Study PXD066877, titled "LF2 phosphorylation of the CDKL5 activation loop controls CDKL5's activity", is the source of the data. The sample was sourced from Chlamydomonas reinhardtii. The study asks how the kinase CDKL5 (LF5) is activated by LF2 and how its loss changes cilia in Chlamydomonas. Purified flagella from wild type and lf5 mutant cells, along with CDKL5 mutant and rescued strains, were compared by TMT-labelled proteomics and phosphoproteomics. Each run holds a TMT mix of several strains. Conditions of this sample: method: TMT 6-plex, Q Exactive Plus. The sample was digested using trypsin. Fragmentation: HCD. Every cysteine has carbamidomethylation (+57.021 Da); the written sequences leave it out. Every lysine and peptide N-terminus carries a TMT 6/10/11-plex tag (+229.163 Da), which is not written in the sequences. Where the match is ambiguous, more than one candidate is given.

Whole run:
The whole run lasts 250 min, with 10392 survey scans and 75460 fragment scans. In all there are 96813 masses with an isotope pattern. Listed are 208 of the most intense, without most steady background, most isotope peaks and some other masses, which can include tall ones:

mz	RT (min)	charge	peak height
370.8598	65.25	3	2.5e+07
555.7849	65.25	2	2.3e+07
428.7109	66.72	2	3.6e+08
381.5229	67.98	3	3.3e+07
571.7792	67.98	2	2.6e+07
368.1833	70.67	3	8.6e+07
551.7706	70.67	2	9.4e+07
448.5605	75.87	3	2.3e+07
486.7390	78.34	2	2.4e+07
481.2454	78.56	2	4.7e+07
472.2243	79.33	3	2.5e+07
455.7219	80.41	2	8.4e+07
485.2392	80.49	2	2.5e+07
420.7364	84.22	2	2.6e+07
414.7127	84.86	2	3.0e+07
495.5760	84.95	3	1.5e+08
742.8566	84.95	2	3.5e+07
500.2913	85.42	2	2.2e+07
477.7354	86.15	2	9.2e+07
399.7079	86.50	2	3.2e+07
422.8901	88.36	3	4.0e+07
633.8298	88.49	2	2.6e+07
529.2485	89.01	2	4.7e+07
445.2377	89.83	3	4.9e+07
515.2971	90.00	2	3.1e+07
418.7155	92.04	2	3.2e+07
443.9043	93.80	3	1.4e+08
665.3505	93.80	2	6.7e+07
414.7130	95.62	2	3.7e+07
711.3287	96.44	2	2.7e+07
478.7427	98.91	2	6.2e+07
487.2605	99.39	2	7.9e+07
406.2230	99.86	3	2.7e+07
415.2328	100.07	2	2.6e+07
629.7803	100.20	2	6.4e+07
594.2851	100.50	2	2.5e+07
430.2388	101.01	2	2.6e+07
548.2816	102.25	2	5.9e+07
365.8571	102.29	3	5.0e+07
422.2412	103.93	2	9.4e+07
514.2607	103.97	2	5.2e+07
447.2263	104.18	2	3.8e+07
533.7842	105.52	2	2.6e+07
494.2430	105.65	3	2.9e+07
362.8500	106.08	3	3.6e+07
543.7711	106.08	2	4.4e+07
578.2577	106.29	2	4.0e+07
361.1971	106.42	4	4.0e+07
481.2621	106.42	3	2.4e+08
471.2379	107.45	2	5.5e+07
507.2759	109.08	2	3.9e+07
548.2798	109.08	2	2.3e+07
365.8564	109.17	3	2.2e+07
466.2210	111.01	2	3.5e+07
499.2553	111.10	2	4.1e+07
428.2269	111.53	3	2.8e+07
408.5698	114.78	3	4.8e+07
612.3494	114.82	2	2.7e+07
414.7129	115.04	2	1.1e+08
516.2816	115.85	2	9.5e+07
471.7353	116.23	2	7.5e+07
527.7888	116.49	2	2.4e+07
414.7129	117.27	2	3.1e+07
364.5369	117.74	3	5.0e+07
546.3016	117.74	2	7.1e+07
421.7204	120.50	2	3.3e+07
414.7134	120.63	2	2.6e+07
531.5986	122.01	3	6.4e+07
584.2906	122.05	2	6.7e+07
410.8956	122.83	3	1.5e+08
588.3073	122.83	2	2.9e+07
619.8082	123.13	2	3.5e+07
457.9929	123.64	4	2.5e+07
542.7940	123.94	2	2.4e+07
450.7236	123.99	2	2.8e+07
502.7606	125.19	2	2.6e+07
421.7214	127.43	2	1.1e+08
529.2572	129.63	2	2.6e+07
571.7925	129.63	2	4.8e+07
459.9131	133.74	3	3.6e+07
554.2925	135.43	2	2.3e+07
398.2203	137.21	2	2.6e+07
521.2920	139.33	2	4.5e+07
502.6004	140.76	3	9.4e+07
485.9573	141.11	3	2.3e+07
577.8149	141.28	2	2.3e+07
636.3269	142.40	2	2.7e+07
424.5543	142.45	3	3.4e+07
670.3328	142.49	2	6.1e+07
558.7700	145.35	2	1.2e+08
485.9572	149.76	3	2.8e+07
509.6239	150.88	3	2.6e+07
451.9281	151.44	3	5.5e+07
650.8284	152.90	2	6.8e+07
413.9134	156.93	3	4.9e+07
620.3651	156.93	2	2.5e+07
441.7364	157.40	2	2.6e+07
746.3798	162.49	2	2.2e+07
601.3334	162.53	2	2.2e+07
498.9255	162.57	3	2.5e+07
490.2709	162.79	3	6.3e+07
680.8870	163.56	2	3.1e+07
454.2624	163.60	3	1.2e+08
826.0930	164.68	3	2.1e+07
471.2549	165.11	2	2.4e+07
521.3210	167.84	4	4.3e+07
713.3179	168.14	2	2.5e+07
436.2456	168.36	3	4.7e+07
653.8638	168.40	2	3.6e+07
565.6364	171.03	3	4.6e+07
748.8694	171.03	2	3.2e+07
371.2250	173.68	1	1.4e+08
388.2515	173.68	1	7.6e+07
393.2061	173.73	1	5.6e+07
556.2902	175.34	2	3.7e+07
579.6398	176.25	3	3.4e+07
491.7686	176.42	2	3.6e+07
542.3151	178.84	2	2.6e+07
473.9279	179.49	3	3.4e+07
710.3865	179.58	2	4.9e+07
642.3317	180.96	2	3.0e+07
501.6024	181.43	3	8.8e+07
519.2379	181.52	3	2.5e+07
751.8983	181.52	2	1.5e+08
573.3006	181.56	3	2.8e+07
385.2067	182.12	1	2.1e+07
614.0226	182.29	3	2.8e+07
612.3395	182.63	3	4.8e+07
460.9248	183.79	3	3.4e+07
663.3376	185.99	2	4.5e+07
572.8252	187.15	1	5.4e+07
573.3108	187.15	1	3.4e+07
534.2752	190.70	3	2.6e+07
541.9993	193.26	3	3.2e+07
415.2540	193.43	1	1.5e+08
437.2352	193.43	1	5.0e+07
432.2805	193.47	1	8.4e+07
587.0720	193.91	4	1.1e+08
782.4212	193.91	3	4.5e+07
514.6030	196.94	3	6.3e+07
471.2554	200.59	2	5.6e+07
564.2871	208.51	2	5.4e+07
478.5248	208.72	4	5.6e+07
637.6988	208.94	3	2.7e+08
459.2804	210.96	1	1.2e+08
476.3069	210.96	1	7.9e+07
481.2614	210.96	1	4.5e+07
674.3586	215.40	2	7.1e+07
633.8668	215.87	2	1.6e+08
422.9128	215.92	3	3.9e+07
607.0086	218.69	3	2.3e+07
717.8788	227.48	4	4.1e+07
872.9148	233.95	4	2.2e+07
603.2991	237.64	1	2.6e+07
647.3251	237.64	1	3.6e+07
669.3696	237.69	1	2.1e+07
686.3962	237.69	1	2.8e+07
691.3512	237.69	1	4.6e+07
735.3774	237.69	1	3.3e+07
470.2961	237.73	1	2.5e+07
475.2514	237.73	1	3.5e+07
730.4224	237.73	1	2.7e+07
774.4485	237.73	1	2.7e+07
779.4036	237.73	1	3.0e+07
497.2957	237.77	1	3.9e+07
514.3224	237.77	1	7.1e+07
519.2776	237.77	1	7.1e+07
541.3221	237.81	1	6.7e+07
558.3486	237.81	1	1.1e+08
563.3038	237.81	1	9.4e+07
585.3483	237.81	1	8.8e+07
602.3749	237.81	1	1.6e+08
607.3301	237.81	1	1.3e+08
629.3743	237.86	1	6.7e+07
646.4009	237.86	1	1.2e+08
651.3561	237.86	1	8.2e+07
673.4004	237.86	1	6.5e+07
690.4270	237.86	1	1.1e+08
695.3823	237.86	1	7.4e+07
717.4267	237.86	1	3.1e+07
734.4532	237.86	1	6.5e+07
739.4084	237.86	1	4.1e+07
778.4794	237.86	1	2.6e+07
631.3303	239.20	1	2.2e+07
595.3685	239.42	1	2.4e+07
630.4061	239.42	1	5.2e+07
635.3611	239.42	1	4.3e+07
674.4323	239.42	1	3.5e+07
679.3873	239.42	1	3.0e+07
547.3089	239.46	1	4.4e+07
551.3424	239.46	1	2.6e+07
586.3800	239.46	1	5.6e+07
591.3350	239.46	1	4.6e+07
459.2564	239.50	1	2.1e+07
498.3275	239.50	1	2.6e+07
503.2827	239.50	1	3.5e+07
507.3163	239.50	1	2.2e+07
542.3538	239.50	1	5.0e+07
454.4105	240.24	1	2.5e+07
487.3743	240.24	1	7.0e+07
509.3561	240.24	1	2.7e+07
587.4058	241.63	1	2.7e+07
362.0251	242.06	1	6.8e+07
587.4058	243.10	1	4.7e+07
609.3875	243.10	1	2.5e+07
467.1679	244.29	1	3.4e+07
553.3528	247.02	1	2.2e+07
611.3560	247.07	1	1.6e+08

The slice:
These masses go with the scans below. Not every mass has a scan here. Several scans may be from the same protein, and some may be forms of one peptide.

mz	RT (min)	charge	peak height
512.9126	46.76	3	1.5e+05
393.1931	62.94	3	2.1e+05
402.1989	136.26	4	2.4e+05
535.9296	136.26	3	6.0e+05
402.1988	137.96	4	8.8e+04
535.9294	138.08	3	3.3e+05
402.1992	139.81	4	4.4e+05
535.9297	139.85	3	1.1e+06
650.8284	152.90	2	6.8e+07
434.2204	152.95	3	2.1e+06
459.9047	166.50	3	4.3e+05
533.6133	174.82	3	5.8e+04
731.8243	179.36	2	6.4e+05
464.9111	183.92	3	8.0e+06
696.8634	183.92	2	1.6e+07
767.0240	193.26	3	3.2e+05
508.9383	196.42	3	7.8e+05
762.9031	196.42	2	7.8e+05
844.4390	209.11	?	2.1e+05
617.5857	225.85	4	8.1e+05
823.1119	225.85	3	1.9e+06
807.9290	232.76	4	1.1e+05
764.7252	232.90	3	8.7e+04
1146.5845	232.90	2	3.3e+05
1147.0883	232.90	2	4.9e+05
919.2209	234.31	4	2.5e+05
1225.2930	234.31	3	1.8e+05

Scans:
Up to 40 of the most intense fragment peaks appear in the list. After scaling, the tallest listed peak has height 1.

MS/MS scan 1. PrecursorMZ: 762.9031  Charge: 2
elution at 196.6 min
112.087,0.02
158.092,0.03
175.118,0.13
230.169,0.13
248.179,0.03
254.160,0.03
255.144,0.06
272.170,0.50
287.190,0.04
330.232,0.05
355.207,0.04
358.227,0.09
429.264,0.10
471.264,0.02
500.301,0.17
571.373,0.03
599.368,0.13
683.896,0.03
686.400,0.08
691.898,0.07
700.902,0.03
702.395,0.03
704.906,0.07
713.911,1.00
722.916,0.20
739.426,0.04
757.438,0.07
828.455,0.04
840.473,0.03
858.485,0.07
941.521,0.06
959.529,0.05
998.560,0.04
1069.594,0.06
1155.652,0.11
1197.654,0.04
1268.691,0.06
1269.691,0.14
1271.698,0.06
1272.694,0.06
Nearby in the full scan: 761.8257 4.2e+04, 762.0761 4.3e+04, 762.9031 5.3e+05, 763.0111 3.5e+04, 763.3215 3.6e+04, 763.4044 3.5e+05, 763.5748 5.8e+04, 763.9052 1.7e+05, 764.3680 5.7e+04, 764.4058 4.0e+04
Matches:
1) GAAAVSATTIT[+79.9663]PR, 98%
Protein: Flagellar associated protein (CHLRE_05g245701v5, A0A2K3DS96)
Annotated peaks: Imm-R-NH3 = 112.087, y1-NH3 = 158.092, y1 = 175.118, tag ion = 230.169, y2-H2O = 254.160, y2-NH3 = 255.144, y2 = 272.170, b1 = 287.190, a2 = 330.232, y3-H3PO4 = 355.207, b2 = 358.227, b3 = 429.264, b4 = 500.301, a5 = 571.373, b5 = 599.368, b6 = 686.400, precursor-H3PO4++ = 713.911, b7-H2O = 739.426, b7 = 757.438, y8-H3PO4 = 828.455, b8-H2O = 840.473, b8 = 858.485, b9-H2O = 941.521, b9 = 959.529, y10-H3PO4 = 998.560, y11-H3PO4 = 1069.594, b11-H3PO4 = 1155.652

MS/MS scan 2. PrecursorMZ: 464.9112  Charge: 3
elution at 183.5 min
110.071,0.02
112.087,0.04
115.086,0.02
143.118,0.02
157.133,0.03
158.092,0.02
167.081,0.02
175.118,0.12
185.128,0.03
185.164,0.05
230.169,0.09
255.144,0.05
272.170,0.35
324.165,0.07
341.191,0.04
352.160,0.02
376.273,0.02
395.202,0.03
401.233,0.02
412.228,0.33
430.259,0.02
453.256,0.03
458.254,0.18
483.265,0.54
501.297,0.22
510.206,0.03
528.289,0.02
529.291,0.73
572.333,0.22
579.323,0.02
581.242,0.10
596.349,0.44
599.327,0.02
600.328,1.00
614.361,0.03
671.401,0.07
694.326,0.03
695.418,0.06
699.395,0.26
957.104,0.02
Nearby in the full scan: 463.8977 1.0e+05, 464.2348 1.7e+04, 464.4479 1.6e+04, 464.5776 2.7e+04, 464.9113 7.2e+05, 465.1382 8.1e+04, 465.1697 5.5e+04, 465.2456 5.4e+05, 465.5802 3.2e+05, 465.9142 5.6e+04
Matches:
1) GGGGAAVLAAS[+79.9663]PR, 99%
Protein: Flagellar associated protein (CHLRE_05g245701v5, A0A2K3DS96)
Annotated peaks: Imm-R-NH3 = 112.087, LA-CO internal = 157.133, y1-NH3 = 158.092, y1 = 175.118, LA internal = 185.128, tag ion = 230.169, y2-NH3 = 255.144, y2 = 272.170, y3-H3PO4 = 341.191, b3 = 401.233, y4-H3PO4 = 412.228, a4 = 430.259, b4 = 458.254, y5-H3PO4 = 483.265, a5 = 501.297, y4 = 510.206, b5 = 529.291, a6 = 572.333, y5 = 581.242, y6-H3PO4 = 596.349, b6 = 600.328, a7 = 671.401, y6 = 694.326, y7-H3PO4 = 695.418, b7 = 699.395

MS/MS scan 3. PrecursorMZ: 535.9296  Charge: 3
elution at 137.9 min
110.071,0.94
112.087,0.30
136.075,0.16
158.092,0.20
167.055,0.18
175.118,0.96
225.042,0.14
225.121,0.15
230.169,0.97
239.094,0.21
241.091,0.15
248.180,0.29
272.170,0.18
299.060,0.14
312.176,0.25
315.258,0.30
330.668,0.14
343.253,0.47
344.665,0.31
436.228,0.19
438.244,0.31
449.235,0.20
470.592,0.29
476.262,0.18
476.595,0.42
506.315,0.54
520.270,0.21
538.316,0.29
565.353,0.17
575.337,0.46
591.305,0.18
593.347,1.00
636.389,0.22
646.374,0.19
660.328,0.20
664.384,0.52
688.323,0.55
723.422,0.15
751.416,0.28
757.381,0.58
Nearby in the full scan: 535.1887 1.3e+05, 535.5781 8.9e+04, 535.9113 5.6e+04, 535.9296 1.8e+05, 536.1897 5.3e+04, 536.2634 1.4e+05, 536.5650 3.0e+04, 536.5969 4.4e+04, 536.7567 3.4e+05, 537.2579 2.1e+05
Matches:
1) IYSASPS[+79.9663]AAHHR, 99%
Protein: Flagellar associated protein (CHLRE_05g245701v5, A0A2K3DS96)
Annotated peaks: Imm-H = 110.071, Imm-R-NH3 = 112.087, Imm-Y = 136.075, y1-NH3 = 158.092, y1 = 175.118, y3++ = 225.121, tag ion = 230.169, y2 = 312.176, a1 = 315.258, y6-H3PO4++ = 330.668, b1 = 343.253, y3 = 449.235, b2 = 506.315, y4 = 520.270, a3 = 565.353, b3-H2O = 575.337, y5 = 591.305, b3 = 593.347, a4 = 636.389, b4-H2O = 646.374, y6-H3PO4 = 660.328, b4 = 664.384, a5 = 723.422, b5 = 751.416, y7-H3PO4 = 757.381

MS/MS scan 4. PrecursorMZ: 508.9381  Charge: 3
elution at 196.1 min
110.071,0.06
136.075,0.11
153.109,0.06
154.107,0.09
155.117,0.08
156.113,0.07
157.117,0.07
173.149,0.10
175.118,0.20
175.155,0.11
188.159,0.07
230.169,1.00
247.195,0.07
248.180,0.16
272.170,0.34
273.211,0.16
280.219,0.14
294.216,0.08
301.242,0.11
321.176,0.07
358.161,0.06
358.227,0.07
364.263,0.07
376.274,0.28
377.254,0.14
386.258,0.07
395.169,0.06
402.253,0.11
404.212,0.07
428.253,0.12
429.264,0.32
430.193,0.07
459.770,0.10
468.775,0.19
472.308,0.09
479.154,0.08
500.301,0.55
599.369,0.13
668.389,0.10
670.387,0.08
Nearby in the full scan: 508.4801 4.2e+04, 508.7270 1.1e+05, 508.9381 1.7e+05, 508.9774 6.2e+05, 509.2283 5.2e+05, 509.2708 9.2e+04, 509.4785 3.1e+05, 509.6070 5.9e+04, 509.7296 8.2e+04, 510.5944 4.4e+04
Matches:
1) GAAAVSATTIT[+79.9663]PR, 50%
2) GAAAVSAT[+79.9663]TITPR, 25%
3) GAAAVSATT[+79.9663]ITPR, 20%
Positional isomers that this scan does not fully resolve.
Protein: Flagellar associated protein (CHLRE_05g245701v5, A0A2K3DS96)
Annotated peaks (best match): y1 = 175.118, tag ion = 230.169, y2 = 272.170, b2 = 358.227, b3 = 429.264, a4 = 472.308, b4 = 500.301, b5 = 599.369, b6-H2O = 668.389, y6-H3PO4 = 670.387

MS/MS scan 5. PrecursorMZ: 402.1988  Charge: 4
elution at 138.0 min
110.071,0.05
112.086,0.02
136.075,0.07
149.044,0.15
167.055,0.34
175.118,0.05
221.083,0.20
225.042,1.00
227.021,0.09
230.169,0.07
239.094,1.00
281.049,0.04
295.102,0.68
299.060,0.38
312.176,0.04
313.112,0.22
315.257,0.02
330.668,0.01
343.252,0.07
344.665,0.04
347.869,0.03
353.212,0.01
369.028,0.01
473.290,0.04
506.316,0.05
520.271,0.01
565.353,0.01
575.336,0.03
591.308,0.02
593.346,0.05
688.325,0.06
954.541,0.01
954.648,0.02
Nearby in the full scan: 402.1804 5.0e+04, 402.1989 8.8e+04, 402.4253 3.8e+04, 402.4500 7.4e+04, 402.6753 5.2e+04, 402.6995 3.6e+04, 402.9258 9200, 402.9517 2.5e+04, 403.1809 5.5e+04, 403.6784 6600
The same neutral mass as scan 3, in a different charge state and at about the same time. Recurring here: scan 3's b1, b2, b3, y1, y2, y4 and y5.
Matches:
1) IYSASPS[+79.9663]AAHHR, 60%
2) IYSAS[+79.9663]PSAAHHR, 25%
Positional isomers that this scan does not fully resolve.
Protein: Flagellar associated protein (CHLRE_05g245701v5, A0A2K3DS96)
Annotated peaks (best match): Imm-H = 110.071, Imm-R-NH3 = 112.086, Imm-Y = 136.075, y1 = 175.118, tag ion = 230.169, y2 = 312.176, a1 = 315.257, y6-H3PO4++ = 330.668, b1 = 343.252, b2 = 506.316, y4 = 520.271, a3 = 565.353, b3-H2O = 575.336, y5 = 591.308, b3 = 593.346

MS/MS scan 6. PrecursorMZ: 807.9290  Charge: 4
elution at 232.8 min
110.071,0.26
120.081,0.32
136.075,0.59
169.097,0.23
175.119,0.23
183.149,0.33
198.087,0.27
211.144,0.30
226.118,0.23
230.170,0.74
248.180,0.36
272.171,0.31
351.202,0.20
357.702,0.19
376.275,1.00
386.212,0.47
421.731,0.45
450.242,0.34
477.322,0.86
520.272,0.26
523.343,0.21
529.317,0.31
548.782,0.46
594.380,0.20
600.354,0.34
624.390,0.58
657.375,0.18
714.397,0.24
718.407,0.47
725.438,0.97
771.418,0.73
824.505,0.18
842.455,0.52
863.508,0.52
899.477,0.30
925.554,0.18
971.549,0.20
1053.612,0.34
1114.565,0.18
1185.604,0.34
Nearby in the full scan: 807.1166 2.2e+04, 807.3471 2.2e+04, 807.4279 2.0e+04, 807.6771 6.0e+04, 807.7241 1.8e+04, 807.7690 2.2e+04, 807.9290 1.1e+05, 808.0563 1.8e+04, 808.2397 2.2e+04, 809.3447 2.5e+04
Matches:
1) DLAAGGGAGGTGAVPLAS[+79.9663]PTGSVGATVTFTK selected as M+2, 70%
2) DLAAGGGAGGTGAVPLASPTGS[+79.9663]VGATVTFTK selected as M+2, 15%
3) DLAAGGGAGGTGAVPLASPT[+79.9663]GSVGATVTFTK selected as M+2, 10%
Positional isomers that this scan does not fully resolve.
Protein: Flagellar associated protein (CHLRE_05g245701v5, A0A2K3DS96)
Annotated peaks (best match): Imm-F = 120.081, PL-CO internal = 183.149, PL internal = 211.144, tag ion = 230.170, y1 = 376.275, y2 = 477.322, b3 = 529.317, b4 = 600.354, y3 = 624.390, b5 = 657.375, b6 = 714.397, y4 = 725.438, b7 = 771.418, y5 = 824.505, b8 = 842.455, b9 = 899.477, y6 = 925.554, y8 = 1053.612, b12 = 1114.565, b13 = 1185.604

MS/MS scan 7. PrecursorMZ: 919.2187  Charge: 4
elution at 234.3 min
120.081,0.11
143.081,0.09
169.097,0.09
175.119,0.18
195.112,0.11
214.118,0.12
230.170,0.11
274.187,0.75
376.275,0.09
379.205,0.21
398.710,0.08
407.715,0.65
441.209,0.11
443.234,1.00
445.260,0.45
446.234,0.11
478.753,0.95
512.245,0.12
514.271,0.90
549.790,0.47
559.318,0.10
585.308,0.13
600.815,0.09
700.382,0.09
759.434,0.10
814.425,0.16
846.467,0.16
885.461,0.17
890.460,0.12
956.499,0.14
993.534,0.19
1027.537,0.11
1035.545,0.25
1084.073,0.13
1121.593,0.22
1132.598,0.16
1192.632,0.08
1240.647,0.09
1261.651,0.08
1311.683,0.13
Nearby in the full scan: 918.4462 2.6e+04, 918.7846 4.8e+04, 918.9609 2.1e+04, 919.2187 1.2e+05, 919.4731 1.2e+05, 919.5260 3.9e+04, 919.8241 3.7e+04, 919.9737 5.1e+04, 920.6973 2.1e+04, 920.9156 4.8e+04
Matches:
1) SGAPSAGGAAAAAAAPPPPLSTAELS[+79.9663]AGAFSSLLGDVR selected as M+1, 80%
2) SGAPSAGGAAAAAAAPPPPLS[+79.9663]TAELSAGAFSSLLGDVR selected as M+1, 10%
3) SGAPSAGGAAAAAAAPPPPLST[+79.9663]AELSAGAFSSLLGDVR selected as M+1, 5%
Positional isomers that this scan does not fully resolve.
Protein: Flagellar associated protein (CHLRE_05g245701v5, A0A2K3DS96)
Annotated peaks (best match): Imm-F = 120.081, AA internal = 143.081, AP internal = 169.097, y1 = 175.119, y3++ = 195.112, AAA internal = 214.118, tag ion = 230.170, y2 = 274.187, PSAGGA internal = 441.209, b3 = 445.260, y4 = 446.234, y5 = 559.318, b6 = 700.382, y7 = 759.434, b8 = 814.425, y8 = 846.467, b9 = 885.461, b10 = 956.499, y9 = 993.534, b11 = 1027.537, y21-H3PO4++ = 1035.545, y22-H3PO4++ = 1084.073, y11 = 1121.593, y23-H3PO4++ = 1132.598, y12 = 1192.632, b14 = 1240.647, y13-H3PO4 = 1261.651, b15 = 1311.683

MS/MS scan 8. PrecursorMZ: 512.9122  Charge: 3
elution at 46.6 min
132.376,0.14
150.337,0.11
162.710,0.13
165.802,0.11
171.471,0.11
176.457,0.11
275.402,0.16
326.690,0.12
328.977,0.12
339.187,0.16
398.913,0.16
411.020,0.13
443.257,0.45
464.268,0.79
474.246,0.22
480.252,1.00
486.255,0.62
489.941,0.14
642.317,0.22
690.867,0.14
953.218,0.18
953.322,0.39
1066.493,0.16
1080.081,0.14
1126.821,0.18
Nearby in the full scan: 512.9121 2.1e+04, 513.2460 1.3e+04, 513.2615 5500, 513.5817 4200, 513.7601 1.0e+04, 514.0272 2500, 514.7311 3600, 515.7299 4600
Matches: unknown

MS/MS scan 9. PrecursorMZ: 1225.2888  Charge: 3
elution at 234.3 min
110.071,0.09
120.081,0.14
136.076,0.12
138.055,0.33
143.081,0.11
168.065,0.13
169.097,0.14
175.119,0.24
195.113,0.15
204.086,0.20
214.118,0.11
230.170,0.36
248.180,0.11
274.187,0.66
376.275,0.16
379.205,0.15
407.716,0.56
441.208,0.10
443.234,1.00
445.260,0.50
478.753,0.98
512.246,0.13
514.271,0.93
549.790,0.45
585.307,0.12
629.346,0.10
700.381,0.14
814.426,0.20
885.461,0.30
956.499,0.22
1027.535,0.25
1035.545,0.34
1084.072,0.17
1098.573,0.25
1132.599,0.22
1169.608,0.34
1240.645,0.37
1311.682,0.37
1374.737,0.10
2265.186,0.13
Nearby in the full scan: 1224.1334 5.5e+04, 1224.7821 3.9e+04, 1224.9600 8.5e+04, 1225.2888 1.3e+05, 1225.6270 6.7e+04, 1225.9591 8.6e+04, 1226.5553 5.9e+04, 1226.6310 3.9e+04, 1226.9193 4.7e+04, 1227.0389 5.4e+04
Matches:
1) SGAPSAGGAAAAAAAPPPPLSTAELSAGAFSS[+79.9663]LLGDVR selected as M+1, 45%
2) SGAPSAGGAAAAAAAPPPPLSTAELSAGAFS[+79.9663]SLLGDVR selected as M+1, 35%
3) SGAPSAGGAAAAAAAPPPPLSTAELS[+79.9663]AGAFSSLLGDVR selected as M+1, 5%
Positional isomers that this scan does not fully resolve.
Protein: Flagellar associated protein (CHLRE_05g245701v5, A0A2K3DS96)
Annotated peaks (best match): Imm-F = 120.081, AA internal = 143.081, AP internal = 169.097, y1 = 175.119, y3++ = 195.113, AAA internal = 214.118, tag ion = 230.170, y2 = 274.187, PSAGGA internal = 441.208, b3 = 445.260, b5 = 629.346, b6 = 700.381, b8 = 814.426, b9 = 885.461, b10 = 956.499, b11 = 1027.535, y21-H3PO4++ = 1035.545, y22-H3PO4++ = 1084.072, b12 = 1098.573, y23-H3PO4++ = 1132.599, b13 = 1169.608, b14 = 1240.645, b15 = 1311.682, y14-H3PO4 = 1374.737

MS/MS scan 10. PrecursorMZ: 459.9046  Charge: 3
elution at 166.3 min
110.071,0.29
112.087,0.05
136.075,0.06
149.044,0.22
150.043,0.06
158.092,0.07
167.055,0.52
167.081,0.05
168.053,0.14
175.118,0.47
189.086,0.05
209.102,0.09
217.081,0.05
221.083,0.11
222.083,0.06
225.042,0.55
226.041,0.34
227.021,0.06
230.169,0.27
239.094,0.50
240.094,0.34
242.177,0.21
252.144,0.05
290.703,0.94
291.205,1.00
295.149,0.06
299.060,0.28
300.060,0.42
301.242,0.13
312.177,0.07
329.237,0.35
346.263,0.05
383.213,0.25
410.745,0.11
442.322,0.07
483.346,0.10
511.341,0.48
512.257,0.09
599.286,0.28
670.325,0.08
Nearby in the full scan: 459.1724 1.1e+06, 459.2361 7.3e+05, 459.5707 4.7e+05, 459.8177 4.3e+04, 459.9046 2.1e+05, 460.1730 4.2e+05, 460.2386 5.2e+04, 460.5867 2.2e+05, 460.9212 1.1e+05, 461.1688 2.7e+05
Matches: none found

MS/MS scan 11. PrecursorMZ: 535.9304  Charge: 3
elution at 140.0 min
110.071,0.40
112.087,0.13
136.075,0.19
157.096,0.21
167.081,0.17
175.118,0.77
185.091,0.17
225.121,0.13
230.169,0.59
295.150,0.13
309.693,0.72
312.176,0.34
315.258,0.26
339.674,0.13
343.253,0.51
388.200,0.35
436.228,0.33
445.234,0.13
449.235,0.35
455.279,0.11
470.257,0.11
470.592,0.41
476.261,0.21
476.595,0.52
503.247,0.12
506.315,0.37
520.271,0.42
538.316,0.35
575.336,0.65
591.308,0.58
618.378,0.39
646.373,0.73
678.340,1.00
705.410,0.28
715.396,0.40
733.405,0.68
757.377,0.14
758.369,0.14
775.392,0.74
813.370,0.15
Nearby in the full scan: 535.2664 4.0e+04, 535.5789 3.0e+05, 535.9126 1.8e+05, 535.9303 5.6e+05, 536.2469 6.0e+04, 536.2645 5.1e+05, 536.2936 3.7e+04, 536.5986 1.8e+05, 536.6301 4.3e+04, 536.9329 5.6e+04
The same precursor as scan 3, but 2 min later. A modification may sit on another residue here, which would move the fragments between the two sites. Shared peaks include that scan's b1, b2, y1, y2, y3, y3++, y4 and y5.
Matches:
1) IYS[+79.9663]ASPSAAHHR, 90%
2) IYSAS[+79.9663]PSAAHHR, 5%
Positional isomers that this scan does not fully resolve.
Protein: Flagellar associated protein (CHLRE_05g245701v5, A0A2K3DS96)
Annotated peaks (best match): Imm-H = 110.071, Imm-R-NH3 = 112.087, Imm-Y = 136.075, SP-CO internal = 157.096, SP-H2O internal = 167.081, y1 = 175.118, SP internal = 185.091, y3++ = 225.121, tag ion = 230.169, y2-NH3 = 295.150, y2 = 312.176, a1 = 315.258, y6++ = 339.674, b1 = 343.253, y7++ = 388.200, y3 = 449.235, y4-NH3 = 503.247, b2 = 506.315, y4 = 520.271, b3-H3PO4 = 575.336, y5 = 591.308, b4-H3PO4 = 646.373, y6 = 678.340, b5-H3PO4 = 733.405, y7-H2O = 757.377, y7-NH3 = 758.369, y7 = 775.392, b5-H2O = 813.370

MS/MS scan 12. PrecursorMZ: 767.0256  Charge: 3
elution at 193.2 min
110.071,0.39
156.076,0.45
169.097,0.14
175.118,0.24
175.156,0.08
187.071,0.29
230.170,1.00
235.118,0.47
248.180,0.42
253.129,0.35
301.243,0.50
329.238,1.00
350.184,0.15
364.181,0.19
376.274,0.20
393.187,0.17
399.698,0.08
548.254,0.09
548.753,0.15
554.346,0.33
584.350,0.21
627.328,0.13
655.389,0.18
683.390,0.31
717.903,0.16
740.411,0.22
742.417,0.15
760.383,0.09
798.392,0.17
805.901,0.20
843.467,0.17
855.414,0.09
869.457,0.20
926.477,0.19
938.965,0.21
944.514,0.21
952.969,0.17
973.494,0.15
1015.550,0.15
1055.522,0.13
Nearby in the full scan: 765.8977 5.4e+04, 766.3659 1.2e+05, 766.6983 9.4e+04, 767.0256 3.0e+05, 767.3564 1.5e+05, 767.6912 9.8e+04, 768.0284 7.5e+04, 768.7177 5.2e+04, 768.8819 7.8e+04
Matches:
1) DAAGGS[+79.9663]GAGGGGSAATTSAPALGAR selected as M+2, 90%
Protein: Flagellar associated protein (CHLRE_05g245701v5, A0A2K3DS96)
Annotated peaks: y1 = 175.118, tag ion = 230.170, y6 = 584.350, y7 = 655.389, y8 = 742.417, b8-H3PO4 = 798.392, y9 = 843.467, b9-H3PO4 = 855.414, y10 = 944.514, y11 = 1015.550

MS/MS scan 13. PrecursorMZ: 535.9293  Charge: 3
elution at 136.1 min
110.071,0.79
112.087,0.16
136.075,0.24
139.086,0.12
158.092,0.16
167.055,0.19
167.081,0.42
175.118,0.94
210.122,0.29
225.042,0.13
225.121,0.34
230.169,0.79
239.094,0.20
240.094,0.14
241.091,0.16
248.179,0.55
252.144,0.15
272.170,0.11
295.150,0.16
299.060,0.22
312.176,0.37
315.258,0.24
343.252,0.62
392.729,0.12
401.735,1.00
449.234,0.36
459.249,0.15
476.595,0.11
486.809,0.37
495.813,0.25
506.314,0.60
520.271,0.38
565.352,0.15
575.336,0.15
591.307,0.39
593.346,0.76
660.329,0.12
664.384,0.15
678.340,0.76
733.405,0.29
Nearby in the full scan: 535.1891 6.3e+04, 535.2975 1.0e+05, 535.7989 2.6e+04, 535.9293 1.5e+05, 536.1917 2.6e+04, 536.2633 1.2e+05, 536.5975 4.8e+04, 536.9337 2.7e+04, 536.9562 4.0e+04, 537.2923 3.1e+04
The same precursor as scan 3, but 2 min earlier. A modification may sit on another residue here, which would move the fragments between the two sites. The peaks in common include that scan's b3, b4, y1, y2, y3, y3++, y4 and y5.
Matches:
1) IYSAS[+79.9663]PSAAHHR, 50%
2) IYSASPS[+79.9663]AAHHR, 45%
Positional isomers that this scan does not fully resolve.
Protein: Flagellar associated protein (CHLRE_05g245701v5, A0A2K3DS96)
Annotated peaks (best match): Imm-H = 110.071, Imm-R-NH3 = 112.087, Imm-Y = 136.075, y1-NH3 = 158.092, y1 = 175.118, y3++ = 225.121, tag ion = 230.169, y2-NH3 = 295.150, y2 = 312.176, a1 = 315.258, b1 = 343.252, y3 = 449.234, b2 = 506.314, y4 = 520.271, a3 = 565.352, b3-H2O = 575.336, y5 = 591.307, b3 = 593.346, y6-H2O = 660.329, b4 = 664.384, y6 = 678.340, b5-H3PO4 = 733.405

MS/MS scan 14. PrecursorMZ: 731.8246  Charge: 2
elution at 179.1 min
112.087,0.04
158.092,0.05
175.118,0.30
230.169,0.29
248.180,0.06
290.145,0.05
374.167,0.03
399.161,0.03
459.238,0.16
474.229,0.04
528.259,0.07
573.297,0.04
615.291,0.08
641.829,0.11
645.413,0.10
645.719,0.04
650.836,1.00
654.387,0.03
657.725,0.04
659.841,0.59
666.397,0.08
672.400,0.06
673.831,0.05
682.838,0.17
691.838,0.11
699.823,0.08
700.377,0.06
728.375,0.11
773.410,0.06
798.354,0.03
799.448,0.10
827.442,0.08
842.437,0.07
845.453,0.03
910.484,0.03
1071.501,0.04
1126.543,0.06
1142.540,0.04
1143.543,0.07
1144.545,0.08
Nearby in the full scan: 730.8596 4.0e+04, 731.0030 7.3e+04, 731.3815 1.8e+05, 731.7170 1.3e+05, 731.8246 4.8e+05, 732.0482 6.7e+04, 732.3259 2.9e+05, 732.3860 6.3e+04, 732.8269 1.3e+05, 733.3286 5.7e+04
Matches:
1) GGDS[+79.9663]SLVM[+15.9949]TDR, 80%
2) GGDSS[+79.9663]LVM[+15.9949]TDR, 15%
Positional isomers that this scan does not fully resolve.
Protein: Flagellar associated protein (CHLRE_05g245701v5, A0A2K3DS96)
Annotated peaks (best match): Imm-R-NH3 = 112.087, y1-NH3 = 158.092, y1 = 175.118, tag ion = 230.169, y2 = 290.145, y3-NH3 = 374.167, b3 = 459.238, y4-CH4SO = 474.229, b4-H3PO4 = 528.259, y5-CH4SO = 573.297, b5-H3PO4 = 615.291, precursor-H3PO4++ = 682.838, precursor-CH4SO++ = 699.823, b6-H3PO4 = 728.375, b7-H3PO4 = 827.442

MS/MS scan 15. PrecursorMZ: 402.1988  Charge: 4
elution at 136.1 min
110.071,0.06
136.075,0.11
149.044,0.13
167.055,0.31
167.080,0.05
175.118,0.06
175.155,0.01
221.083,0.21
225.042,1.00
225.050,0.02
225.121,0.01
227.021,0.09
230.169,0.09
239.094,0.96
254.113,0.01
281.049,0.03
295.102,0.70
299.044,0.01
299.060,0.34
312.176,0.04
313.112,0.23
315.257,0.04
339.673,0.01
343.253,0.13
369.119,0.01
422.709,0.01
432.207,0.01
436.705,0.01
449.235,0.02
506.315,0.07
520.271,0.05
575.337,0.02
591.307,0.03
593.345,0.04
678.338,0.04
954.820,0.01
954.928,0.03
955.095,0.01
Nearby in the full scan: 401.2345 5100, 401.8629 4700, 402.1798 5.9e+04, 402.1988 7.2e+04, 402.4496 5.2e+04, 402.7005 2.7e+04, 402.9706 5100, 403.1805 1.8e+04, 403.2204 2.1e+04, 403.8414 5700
The same neutral mass as scan 3, at another charge, but 2 min earlier. A modification may sit on another residue here, which would move the fragments between the two sites. The peaks in common include scan 3's b2, b3, y1, y2, y3, y3++, y4 and y5.
Matches:
1) IYSAS[+79.9663]PSAAHHR, 98%
Protein: Flagellar associated protein (CHLRE_05g245701v5, A0A2K3DS96)
Annotated peaks: Imm-H = 110.071, Imm-Y = 136.075, y1 = 175.118, y3++ = 225.121, tag ion = 230.169, y9++++ = 254.113, y2 = 312.176, a1 = 315.257, y6++ = 339.673, b1 = 343.253, y8-H3PO4++ = 422.709, y3-NH3 = 432.207, y3 = 449.235, b2 = 506.315, y4 = 520.271, b3-H2O = 575.337, y5 = 591.307, b3 = 593.345, y6 = 678.338

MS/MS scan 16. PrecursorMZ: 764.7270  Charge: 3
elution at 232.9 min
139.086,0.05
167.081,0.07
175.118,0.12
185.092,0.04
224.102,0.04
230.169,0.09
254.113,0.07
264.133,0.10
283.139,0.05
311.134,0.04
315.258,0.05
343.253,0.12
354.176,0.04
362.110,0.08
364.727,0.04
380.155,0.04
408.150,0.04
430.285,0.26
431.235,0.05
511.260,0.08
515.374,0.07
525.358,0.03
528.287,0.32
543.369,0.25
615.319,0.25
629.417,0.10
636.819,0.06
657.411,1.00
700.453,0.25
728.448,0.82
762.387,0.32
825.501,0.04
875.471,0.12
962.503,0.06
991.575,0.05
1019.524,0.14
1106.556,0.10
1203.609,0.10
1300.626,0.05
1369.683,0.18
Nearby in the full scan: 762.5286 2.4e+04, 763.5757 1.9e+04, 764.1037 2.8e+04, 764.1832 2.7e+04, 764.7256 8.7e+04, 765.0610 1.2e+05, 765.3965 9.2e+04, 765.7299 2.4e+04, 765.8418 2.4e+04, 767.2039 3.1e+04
Matches:
1) LSINAPPS[+79.9663]PSGSLFSPGGAAR, 99%
Protein: Flagellar associated protein (CHLRE_05g245701v5, A0A2K3DS96)
Annotated peaks: PS-H2O internal = 167.081, y1 = 175.118, PS internal = 185.092, tag ion = 230.169, NAP internal = 283.139, a1 = 315.258, b1 = 343.253, PGGAA internal = 354.176, PPS[+79.9663] internal = 362.110, b2 = 430.285, y5 = 431.235, y6-NH3 = 511.260, a3 = 515.374, b3-H2O = 525.358, y6 = 528.287, b3 = 543.369, y7 = 615.319, a4 = 629.417, y14-H3PO4++ = 636.819, b4 = 657.411, a5 = 700.453, b5 = 728.448, y8 = 762.387, b6 = 825.501, y9 = 875.471, y10 = 962.503, b8-H3PO4 = 991.575, y11 = 1019.524, y12 = 1106.556, y13 = 1203.609, y15-H3PO4 = 1369.683

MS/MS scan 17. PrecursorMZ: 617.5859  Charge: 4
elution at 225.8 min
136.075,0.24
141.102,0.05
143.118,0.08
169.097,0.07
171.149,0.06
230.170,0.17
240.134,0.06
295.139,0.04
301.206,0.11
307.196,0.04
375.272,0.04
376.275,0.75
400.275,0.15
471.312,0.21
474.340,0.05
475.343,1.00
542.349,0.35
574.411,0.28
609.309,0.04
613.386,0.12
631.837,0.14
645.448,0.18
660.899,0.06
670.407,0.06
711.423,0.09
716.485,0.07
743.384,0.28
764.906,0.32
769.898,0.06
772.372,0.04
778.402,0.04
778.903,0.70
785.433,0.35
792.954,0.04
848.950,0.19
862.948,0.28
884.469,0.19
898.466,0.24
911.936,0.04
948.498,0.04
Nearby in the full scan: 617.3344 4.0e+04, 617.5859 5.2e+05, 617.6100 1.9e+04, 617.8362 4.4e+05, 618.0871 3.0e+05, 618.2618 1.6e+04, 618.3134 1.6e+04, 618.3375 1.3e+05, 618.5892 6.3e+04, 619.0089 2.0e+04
Matches:
1) AVAAAGDYTGRPGS[+79.9663]APAAVVK, 98%
Protein: Flagellar associated protein (CHLRE_05g245701v5, A0A2K3DS96)
Annotated peaks: Imm-Y = 136.075, AP-CO internal = 141.102, AP internal = 169.097, tag ion = 230.170, APA internal = 240.134, b1 = 301.206, y1 = 376.275, b2 = 400.275, b3 = 471.312, y2 = 475.343, b4 = 542.349, y3 = 574.411, b5 = 613.386, b11++ = 631.837, y4 = 645.448, y12-H3PO4++ = 660.899, b6 = 670.407, y13-H3PO4++ = 711.423, y5 = 716.485, b14-H3PO4++ = 743.384, b15-H3PO4++ = 778.903, b7 = 785.433, y14-H3PO4++ = 792.954, b17-H3PO4++ = 862.948, b18-H3PO4++ = 898.466, b17++ = 911.936, b8 = 948.498

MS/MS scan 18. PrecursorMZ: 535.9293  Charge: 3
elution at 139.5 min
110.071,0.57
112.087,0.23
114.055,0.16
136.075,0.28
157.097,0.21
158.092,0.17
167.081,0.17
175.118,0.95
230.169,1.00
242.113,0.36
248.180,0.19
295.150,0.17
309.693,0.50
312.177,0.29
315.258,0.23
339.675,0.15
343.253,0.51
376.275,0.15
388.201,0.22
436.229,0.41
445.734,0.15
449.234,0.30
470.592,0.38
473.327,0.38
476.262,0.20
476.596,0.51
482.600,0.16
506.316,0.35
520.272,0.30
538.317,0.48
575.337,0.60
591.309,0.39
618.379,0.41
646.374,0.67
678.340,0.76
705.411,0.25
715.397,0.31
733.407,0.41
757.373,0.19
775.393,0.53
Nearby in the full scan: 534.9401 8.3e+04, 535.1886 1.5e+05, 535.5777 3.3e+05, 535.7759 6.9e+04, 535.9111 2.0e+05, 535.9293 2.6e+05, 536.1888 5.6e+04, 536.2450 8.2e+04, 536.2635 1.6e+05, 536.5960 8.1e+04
Same neutral mass as scan 15, at another charge, but 3 min later. A modification may sit on another residue here, which would move the fragments between the two sites. Recurring here: that scan's b2, y1, y2, y3, y4, y5, y6 and y6++.
Matches:
1) IYS[+79.9663]ASPSAAHHR, 75%
2) IYSAS[+79.9663]PSAAHHR, 20%
Positional isomers that this scan does not fully resolve.
Protein: Flagellar associated protein (CHLRE_05g245701v5, A0A2K3DS96)
Annotated peaks (best match): Imm-H = 110.071, Imm-R-NH3 = 112.087, Imm-Y = 136.075, y1-NH3 = 158.092, y1 = 175.118, tag ion = 230.169, y2-NH3 = 295.150, y2 = 312.177, a1 = 315.258, y6++ = 339.675, b1 = 343.253, y7++ = 388.201, y3 = 449.234, b2 = 506.316, y4 = 520.272, b3-H3PO4 = 575.337, y5 = 591.309, b4-H3PO4 = 646.374, y6 = 678.340, b5-H3PO4 = 733.407, y7 = 775.393

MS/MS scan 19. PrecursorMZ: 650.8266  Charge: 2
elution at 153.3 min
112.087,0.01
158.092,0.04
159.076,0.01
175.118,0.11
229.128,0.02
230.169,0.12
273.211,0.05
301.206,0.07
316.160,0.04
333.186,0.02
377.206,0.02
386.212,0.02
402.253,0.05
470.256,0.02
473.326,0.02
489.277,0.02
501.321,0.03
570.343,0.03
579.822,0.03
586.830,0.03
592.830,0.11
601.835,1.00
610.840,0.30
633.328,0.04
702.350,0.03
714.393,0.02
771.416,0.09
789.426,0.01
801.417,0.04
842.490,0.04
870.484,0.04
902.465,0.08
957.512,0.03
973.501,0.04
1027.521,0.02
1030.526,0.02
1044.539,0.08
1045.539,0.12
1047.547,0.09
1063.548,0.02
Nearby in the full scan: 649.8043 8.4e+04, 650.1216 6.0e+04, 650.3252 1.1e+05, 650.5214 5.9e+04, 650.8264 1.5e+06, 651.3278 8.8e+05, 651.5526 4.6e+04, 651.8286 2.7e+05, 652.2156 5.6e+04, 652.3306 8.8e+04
Matches:
1) ATVS[+79.9663]GSGVSAR, 98%
Protein: Flagellar associated protein (CHLRE_05g245701v5, A0A2K3DS96)
Annotated peaks: Imm-R-NH3 = 112.087, y1-NH3 = 158.092, SA internal = 159.076, y1 = 175.118, y2-NH3 = 229.128, tag ion = 230.169, a1 = 273.211, b1 = 301.206, y3-NH3 = 316.160, y3 = 333.186, b2 = 402.253, a3 = 473.326, y5 = 489.277, b3 = 501.321, b4-H3PO4 = 570.343, precursor-H3PO4++ = 601.835, y7 = 633.328, y8-H3PO4 = 702.350, b6-H3PO4 = 714.393, b7-H3PO4 = 771.416, y9-H3PO4 = 801.417, b8-H3PO4 = 870.484, y10-H3PO4 = 902.465, b9-H3PO4 = 957.512

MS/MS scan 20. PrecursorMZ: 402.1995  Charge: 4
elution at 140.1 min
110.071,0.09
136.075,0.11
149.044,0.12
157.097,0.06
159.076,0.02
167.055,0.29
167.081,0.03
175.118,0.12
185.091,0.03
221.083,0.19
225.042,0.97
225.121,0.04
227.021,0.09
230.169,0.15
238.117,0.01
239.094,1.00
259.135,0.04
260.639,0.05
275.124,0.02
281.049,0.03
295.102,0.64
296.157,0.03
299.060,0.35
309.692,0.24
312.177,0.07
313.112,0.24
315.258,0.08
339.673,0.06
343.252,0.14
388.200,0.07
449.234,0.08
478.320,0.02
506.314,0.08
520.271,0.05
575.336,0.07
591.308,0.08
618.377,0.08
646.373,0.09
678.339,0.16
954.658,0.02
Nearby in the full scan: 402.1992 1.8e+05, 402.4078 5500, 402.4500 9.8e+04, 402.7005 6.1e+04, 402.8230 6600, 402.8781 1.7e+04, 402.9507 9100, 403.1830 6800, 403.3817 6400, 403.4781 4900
The same neutral mass as scan 11, at another charge and at about the same time. The peaks in common include that scan's y2, y3, y3++, y4, y5, y6, y6++ and y7++.
Matches:
1) IYS[+79.9663]ASPSAAHHR, 65%
2) IYSAS[+79.9663]PSAAHHR, 30%
Positional isomers that this scan does not fully resolve.
Protein: Flagellar associated protein (CHLRE_05g245701v5, A0A2K3DS96)
Annotated peaks (best match): Imm-H = 110.071, Imm-Y = 136.075, y1 = 175.118, y3++ = 225.121, tag ion = 230.169, y7+++ = 259.135, y4++ = 260.639, y5++ = 296.157, y2 = 312.177, a1 = 315.258, y6++ = 339.673, b1 = 343.252, y7++ = 388.200, y3 = 449.234, a2 = 478.320, b2 = 506.314, y4 = 520.271, b3-H3PO4 = 575.336, y5 = 591.308, b4-H3PO4 = 646.373, y6 = 678.339

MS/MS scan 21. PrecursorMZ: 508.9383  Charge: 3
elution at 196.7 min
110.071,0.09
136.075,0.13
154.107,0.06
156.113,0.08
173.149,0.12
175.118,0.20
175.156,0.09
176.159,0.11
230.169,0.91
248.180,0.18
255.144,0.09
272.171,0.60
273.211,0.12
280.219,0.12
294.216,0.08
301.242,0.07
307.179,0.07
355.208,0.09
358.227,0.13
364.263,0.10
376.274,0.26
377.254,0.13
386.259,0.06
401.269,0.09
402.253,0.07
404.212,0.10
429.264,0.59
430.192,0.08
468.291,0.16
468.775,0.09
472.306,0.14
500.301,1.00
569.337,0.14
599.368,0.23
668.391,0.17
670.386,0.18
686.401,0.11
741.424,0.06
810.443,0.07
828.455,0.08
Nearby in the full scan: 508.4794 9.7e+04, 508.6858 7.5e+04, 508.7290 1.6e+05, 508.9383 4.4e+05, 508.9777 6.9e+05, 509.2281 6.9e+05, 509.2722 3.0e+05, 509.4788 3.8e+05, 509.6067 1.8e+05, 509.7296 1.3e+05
Same neutral mass as scan 1, at another charge and at about the same time. Recurring here: scan 1's b2, b3, b4, b5, b6, y1 and y2.
Matches:
1) GAAAVSATTIT[+79.9663]PR, 99%
Protein: Flagellar associated protein (CHLRE_05g245701v5, A0A2K3DS96)
Annotated peaks: y1 = 175.118, tag ion = 230.169, y2-NH3 = 255.144, y2 = 272.171, y3-H3PO4 = 355.208, b2 = 358.227, a3 = 401.269, b3 = 429.264, y4-H3PO4 = 468.291, a4 = 472.306, b4 = 500.301, y5-H3PO4 = 569.337, b5 = 599.368, b6-H2O = 668.391, y6-H3PO4 = 670.386, b6 = 686.401, y7-H3PO4 = 741.424, y8-H3PO4 = 828.455

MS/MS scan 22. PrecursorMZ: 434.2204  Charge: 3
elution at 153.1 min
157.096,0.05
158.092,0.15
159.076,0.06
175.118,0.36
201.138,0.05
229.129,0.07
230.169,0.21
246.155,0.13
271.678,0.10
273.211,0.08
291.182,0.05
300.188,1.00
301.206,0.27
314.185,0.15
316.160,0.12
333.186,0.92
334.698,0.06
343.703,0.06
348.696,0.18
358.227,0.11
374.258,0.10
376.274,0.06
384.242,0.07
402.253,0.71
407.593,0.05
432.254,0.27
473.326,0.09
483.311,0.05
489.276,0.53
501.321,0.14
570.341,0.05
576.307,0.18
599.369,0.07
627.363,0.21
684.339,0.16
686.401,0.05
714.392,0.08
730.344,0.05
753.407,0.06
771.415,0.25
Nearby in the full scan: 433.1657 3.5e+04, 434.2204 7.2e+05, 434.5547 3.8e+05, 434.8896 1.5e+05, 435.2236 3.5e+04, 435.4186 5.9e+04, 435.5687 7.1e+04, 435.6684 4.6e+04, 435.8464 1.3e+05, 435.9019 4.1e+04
The same neutral mass as scan 19, in a different charge state and at about the same time. Shared peaks include scan 19's b1, b2, b3, y1, y3 and y5.
Matches:
1) ATVS[+79.9663]GSGVSAR, 98%
Protein: Flagellar associated protein (CHLRE_05g245701v5, A0A2K3DS96)
Annotated peaks: GV internal = 157.096, y1-NH3 = 158.092, SA internal = 159.076, y1 = 175.118, y2-NH3 = 229.129, tag ion = 230.169, y2 = 246.155, a1 = 273.211, b1 = 301.206, y3-NH3 = 316.160, y3 = 333.186, a2 = 374.258, b2-H2O = 384.242, b2 = 402.253, y4 = 432.254, a3 = 473.326, b3-H2O = 483.311, y5 = 489.276, b3 = 501.321, b4-H3PO4 = 570.341, y6 = 576.307, b5-H3PO4 = 627.363, b6-H3PO4 = 714.392, b7-H3PO4 = 771.415

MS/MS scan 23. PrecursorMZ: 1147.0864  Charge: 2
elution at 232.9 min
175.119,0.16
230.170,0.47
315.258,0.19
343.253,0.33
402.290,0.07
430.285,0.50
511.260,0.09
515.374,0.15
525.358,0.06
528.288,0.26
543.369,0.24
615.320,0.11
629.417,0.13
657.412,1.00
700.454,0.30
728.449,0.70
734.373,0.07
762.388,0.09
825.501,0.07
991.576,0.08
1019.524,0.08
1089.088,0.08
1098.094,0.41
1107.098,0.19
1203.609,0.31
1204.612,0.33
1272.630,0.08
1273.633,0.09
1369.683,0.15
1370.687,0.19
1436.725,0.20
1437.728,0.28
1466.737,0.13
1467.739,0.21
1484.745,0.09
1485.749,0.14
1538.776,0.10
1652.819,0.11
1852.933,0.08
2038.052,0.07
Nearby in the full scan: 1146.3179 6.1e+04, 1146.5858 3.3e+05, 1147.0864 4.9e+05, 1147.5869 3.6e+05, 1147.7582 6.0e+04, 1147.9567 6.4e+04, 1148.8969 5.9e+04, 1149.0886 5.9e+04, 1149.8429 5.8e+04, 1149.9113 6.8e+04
Matches:
1) LSINAPPS[+79.9663]PSGSLFSPGGAAR selected as M+1, 99%
Protein: Flagellar associated protein (CHLRE_05g245701v5, A0A2K3DS96)
Annotated peaks: y1 = 175.119, tag ion = 230.170, a1 = 315.258, b1 = 343.253, a2 = 402.290, b2 = 430.285, y6-NH3 = 511.260, a3 = 515.374, b3-H2O = 525.358, y6 = 528.288, b3 = 543.369, y7 = 615.320, a4 = 629.417, b4 = 657.412, a5 = 700.454, b5 = 728.449, y8 = 762.388, b6 = 825.501, b8-H3PO4 = 991.576, y11 = 1019.524, y13 = 1203.609, y13 isotope = 1204.612, y14-H3PO4 = 1272.630, b10 = 1273.633, y15-H3PO4 = 1369.683, y15-H3PO4 isotope = 1370.687, y16-H3PO4 = 1466.737, y16-H3PO4 isotope = 1467.739

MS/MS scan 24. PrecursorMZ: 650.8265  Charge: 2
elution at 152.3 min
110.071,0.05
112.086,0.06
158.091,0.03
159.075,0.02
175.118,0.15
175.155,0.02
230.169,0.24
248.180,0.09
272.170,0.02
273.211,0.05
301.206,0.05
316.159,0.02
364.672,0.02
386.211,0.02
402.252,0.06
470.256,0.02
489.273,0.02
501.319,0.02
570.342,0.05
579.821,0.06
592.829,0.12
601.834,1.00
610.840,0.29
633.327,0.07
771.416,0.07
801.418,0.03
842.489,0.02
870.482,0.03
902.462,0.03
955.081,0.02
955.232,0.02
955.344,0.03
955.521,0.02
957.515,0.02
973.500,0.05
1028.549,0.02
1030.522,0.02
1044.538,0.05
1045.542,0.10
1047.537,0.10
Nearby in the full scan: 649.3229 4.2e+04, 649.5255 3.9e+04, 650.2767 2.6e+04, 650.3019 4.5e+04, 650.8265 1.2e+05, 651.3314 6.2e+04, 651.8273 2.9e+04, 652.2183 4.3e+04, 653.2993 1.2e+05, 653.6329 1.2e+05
Same precursor as scan 19. The peaks in common include scan 19's b1, b2, b3, y1, y5 and y7.
Matches:
1) ATVS[+79.9663]GSGVSAR, 98%
Protein: Flagellar associated protein (CHLRE_05g245701v5, A0A2K3DS96)
Annotated peaks: Imm-R-NH3 = 112.086, y1-NH3 = 158.091, SA internal = 159.075, y1 = 175.118, tag ion = 230.169, a1 = 273.211, b1 = 301.206, y3-NH3 = 316.159, b2 = 402.252, y5 = 489.273, b3 = 501.319, b4-H3PO4 = 570.342, precursor-H3PO4++ = 601.834, y7 = 633.327, b7-H3PO4 = 771.416, y9-H3PO4 = 801.418, b8-H3PO4 = 870.482, y10-H3PO4 = 902.462, b9-H3PO4 = 957.515, b10-H3PO4 = 1028.549

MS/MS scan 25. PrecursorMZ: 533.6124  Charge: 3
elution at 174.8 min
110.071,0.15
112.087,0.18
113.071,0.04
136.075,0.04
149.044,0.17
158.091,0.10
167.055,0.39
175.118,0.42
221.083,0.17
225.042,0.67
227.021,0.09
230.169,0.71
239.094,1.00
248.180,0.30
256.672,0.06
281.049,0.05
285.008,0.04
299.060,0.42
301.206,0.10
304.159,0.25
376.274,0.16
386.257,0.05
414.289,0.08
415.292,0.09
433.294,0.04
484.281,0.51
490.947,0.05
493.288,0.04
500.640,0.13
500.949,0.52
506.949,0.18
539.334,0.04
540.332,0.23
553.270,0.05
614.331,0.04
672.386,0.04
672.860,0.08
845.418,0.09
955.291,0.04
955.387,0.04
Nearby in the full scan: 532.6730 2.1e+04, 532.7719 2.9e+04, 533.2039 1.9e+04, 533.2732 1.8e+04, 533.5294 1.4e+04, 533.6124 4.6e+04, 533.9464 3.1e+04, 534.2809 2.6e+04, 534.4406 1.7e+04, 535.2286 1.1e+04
Matches: unidentified

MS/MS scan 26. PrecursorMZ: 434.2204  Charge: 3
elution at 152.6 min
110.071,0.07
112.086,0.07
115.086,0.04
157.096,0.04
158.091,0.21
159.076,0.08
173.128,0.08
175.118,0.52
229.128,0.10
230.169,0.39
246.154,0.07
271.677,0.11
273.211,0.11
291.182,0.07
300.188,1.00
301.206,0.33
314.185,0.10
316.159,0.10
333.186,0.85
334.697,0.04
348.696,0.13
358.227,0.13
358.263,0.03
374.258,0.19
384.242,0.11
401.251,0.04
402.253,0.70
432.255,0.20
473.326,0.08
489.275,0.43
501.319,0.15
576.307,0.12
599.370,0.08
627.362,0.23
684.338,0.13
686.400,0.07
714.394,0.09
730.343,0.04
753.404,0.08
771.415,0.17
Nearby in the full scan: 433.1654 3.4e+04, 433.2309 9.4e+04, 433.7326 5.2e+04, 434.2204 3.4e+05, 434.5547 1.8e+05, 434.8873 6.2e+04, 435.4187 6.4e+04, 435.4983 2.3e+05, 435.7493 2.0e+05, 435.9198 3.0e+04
Same precursor as scan 22. Shared peaks include that scan's b2, b3, y1, y2, y3, y4, y5 and y6.
Matches:
1) ATVS[+79.9663]GSGVSAR, 98%
Protein: Flagellar associated protein (CHLRE_05g245701v5, A0A2K3DS96)
Annotated peaks: Imm-R-NH3 = 112.086, GV internal = 157.096, y1-NH3 = 158.091, SA internal = 159.076, y1 = 175.118, y2-NH3 = 229.128, tag ion = 230.169, y2 = 246.154, a1 = 273.211, b1 = 301.206, y3-NH3 = 316.159, y3 = 333.186, a2 = 374.258, b2-H2O = 384.242, b2 = 402.253, y4 = 432.255, a3 = 473.326, y5 = 489.275, b3 = 501.319, y6 = 576.307, b5-H3PO4 = 627.362, b6-H3PO4 = 714.394, b7-H3PO4 = 771.415

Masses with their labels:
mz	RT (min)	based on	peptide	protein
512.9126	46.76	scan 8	not assigned	-
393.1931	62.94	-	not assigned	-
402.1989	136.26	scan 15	IYSAS[+79.9663]PSAAHHR	Flagellar associated protein (A0A2K3DS96)
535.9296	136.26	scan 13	IYSAS[+79.9663]PSAAHHR (site uncertain)	Flagellar associated protein (A0A2K3DS96)
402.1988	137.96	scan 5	IYSASPS[+79.9663]AAHHR (site uncertain)	Flagellar associated protein (A0A2K3DS96)
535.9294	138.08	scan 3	IYSASPS[+79.9663]AAHHR	Flagellar associated protein (A0A2K3DS96)
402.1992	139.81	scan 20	IYS[+79.9663]ASPSAAHHR (site uncertain)	Flagellar associated protein (A0A2K3DS96)
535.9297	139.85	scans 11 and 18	IYS[+79.9663]ASPSAAHHR (site uncertain)	Flagellar associated protein (A0A2K3DS96)
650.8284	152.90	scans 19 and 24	ATVS[+79.9663]GSGVSAR	Flagellar associated protein (A0A2K3DS96)
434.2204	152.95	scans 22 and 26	ATVS[+79.9663]GSGVSAR	Flagellar associated protein (A0A2K3DS96)
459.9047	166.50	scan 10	not assigned	-
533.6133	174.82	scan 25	not assigned	-
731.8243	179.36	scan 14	GGDS[+79.9663]SLVM[+15.9949]TDR (site uncertain)	Flagellar associated protein (A0A2K3DS96)
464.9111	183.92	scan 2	GGGGAAVLAAS[+79.9663]PR	Flagellar associated protein (A0A2K3DS96)
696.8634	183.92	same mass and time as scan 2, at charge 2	GGGGAAVLAAS[+79.9663]PR	Flagellar associated protein (A0A2K3DS96)
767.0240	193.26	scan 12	DAAGGS[+79.9663]GAGGGGSAATTSAPALGAR selected as M+2	Flagellar associated protein (A0A2K3DS96)
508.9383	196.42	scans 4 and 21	GAAAVSATTIT[+79.9663]PR	Flagellar associated protein (A0A2K3DS96)
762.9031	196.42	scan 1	GAAAVSATTIT[+79.9663]PR	Flagellar associated protein (A0A2K3DS96)
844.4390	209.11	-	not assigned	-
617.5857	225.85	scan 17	AVAAAGDYTGRPGS[+79.9663]APAAVVK	Flagellar associated protein (A0A2K3DS96)
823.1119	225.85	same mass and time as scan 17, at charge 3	AVAAAGDYTGRPGS[+79.9663]APAAVVK	Flagellar associated protein (A0A2K3DS96)
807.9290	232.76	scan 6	DLAAGGGAGGTGAVPLAS[+79.9663]PTGSVGATVTFTK selected as M+2 (site uncertain)	Flagellar associated protein (A0A2K3DS96)
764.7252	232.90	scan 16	LSINAPPS[+79.9663]PSGSLFSPGGAAR	Flagellar associated protein (A0A2K3DS96)
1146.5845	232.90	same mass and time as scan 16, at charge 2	LSINAPPS[+79.9663]PSGSLFSPGGAAR	Flagellar associated protein (A0A2K3DS96)
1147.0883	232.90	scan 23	LSINAPPS[+79.9663]PSGSLFSPGGAAR selected as M+1	Flagellar associated protein (A0A2K3DS96)
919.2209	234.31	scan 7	SGAPSAGGAAAAAAAPPPPLSTAELS[+79.9663]AGAFSSLLGDVR selected as M+1 (site uncertain)	Flagellar associated protein (A0A2K3DS96)
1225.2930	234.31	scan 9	SGAPSAGGAAAAAAAPPPPLSTAELSAGAFSS[+79.9663]LLGDVR selected as M+1 (site uncertain)	Flagellar associated protein (A0A2K3DS96)

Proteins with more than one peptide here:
- Scans 1, 2, 3, 4, 5, 6, 7, 9, 11, 12, 13, 14, 15, 16, 17, 18, 19, 20, 21, 22, 23, 24 and 26: 10 peptides of Flagellar associated protein (CHLRE_05g245701v5, A0A2K3DS96). These scans cover residues 429-439, 490-523, 539-571, 896-906, 965-977, 986-1023 and 1044-1099 of its 1326 residues.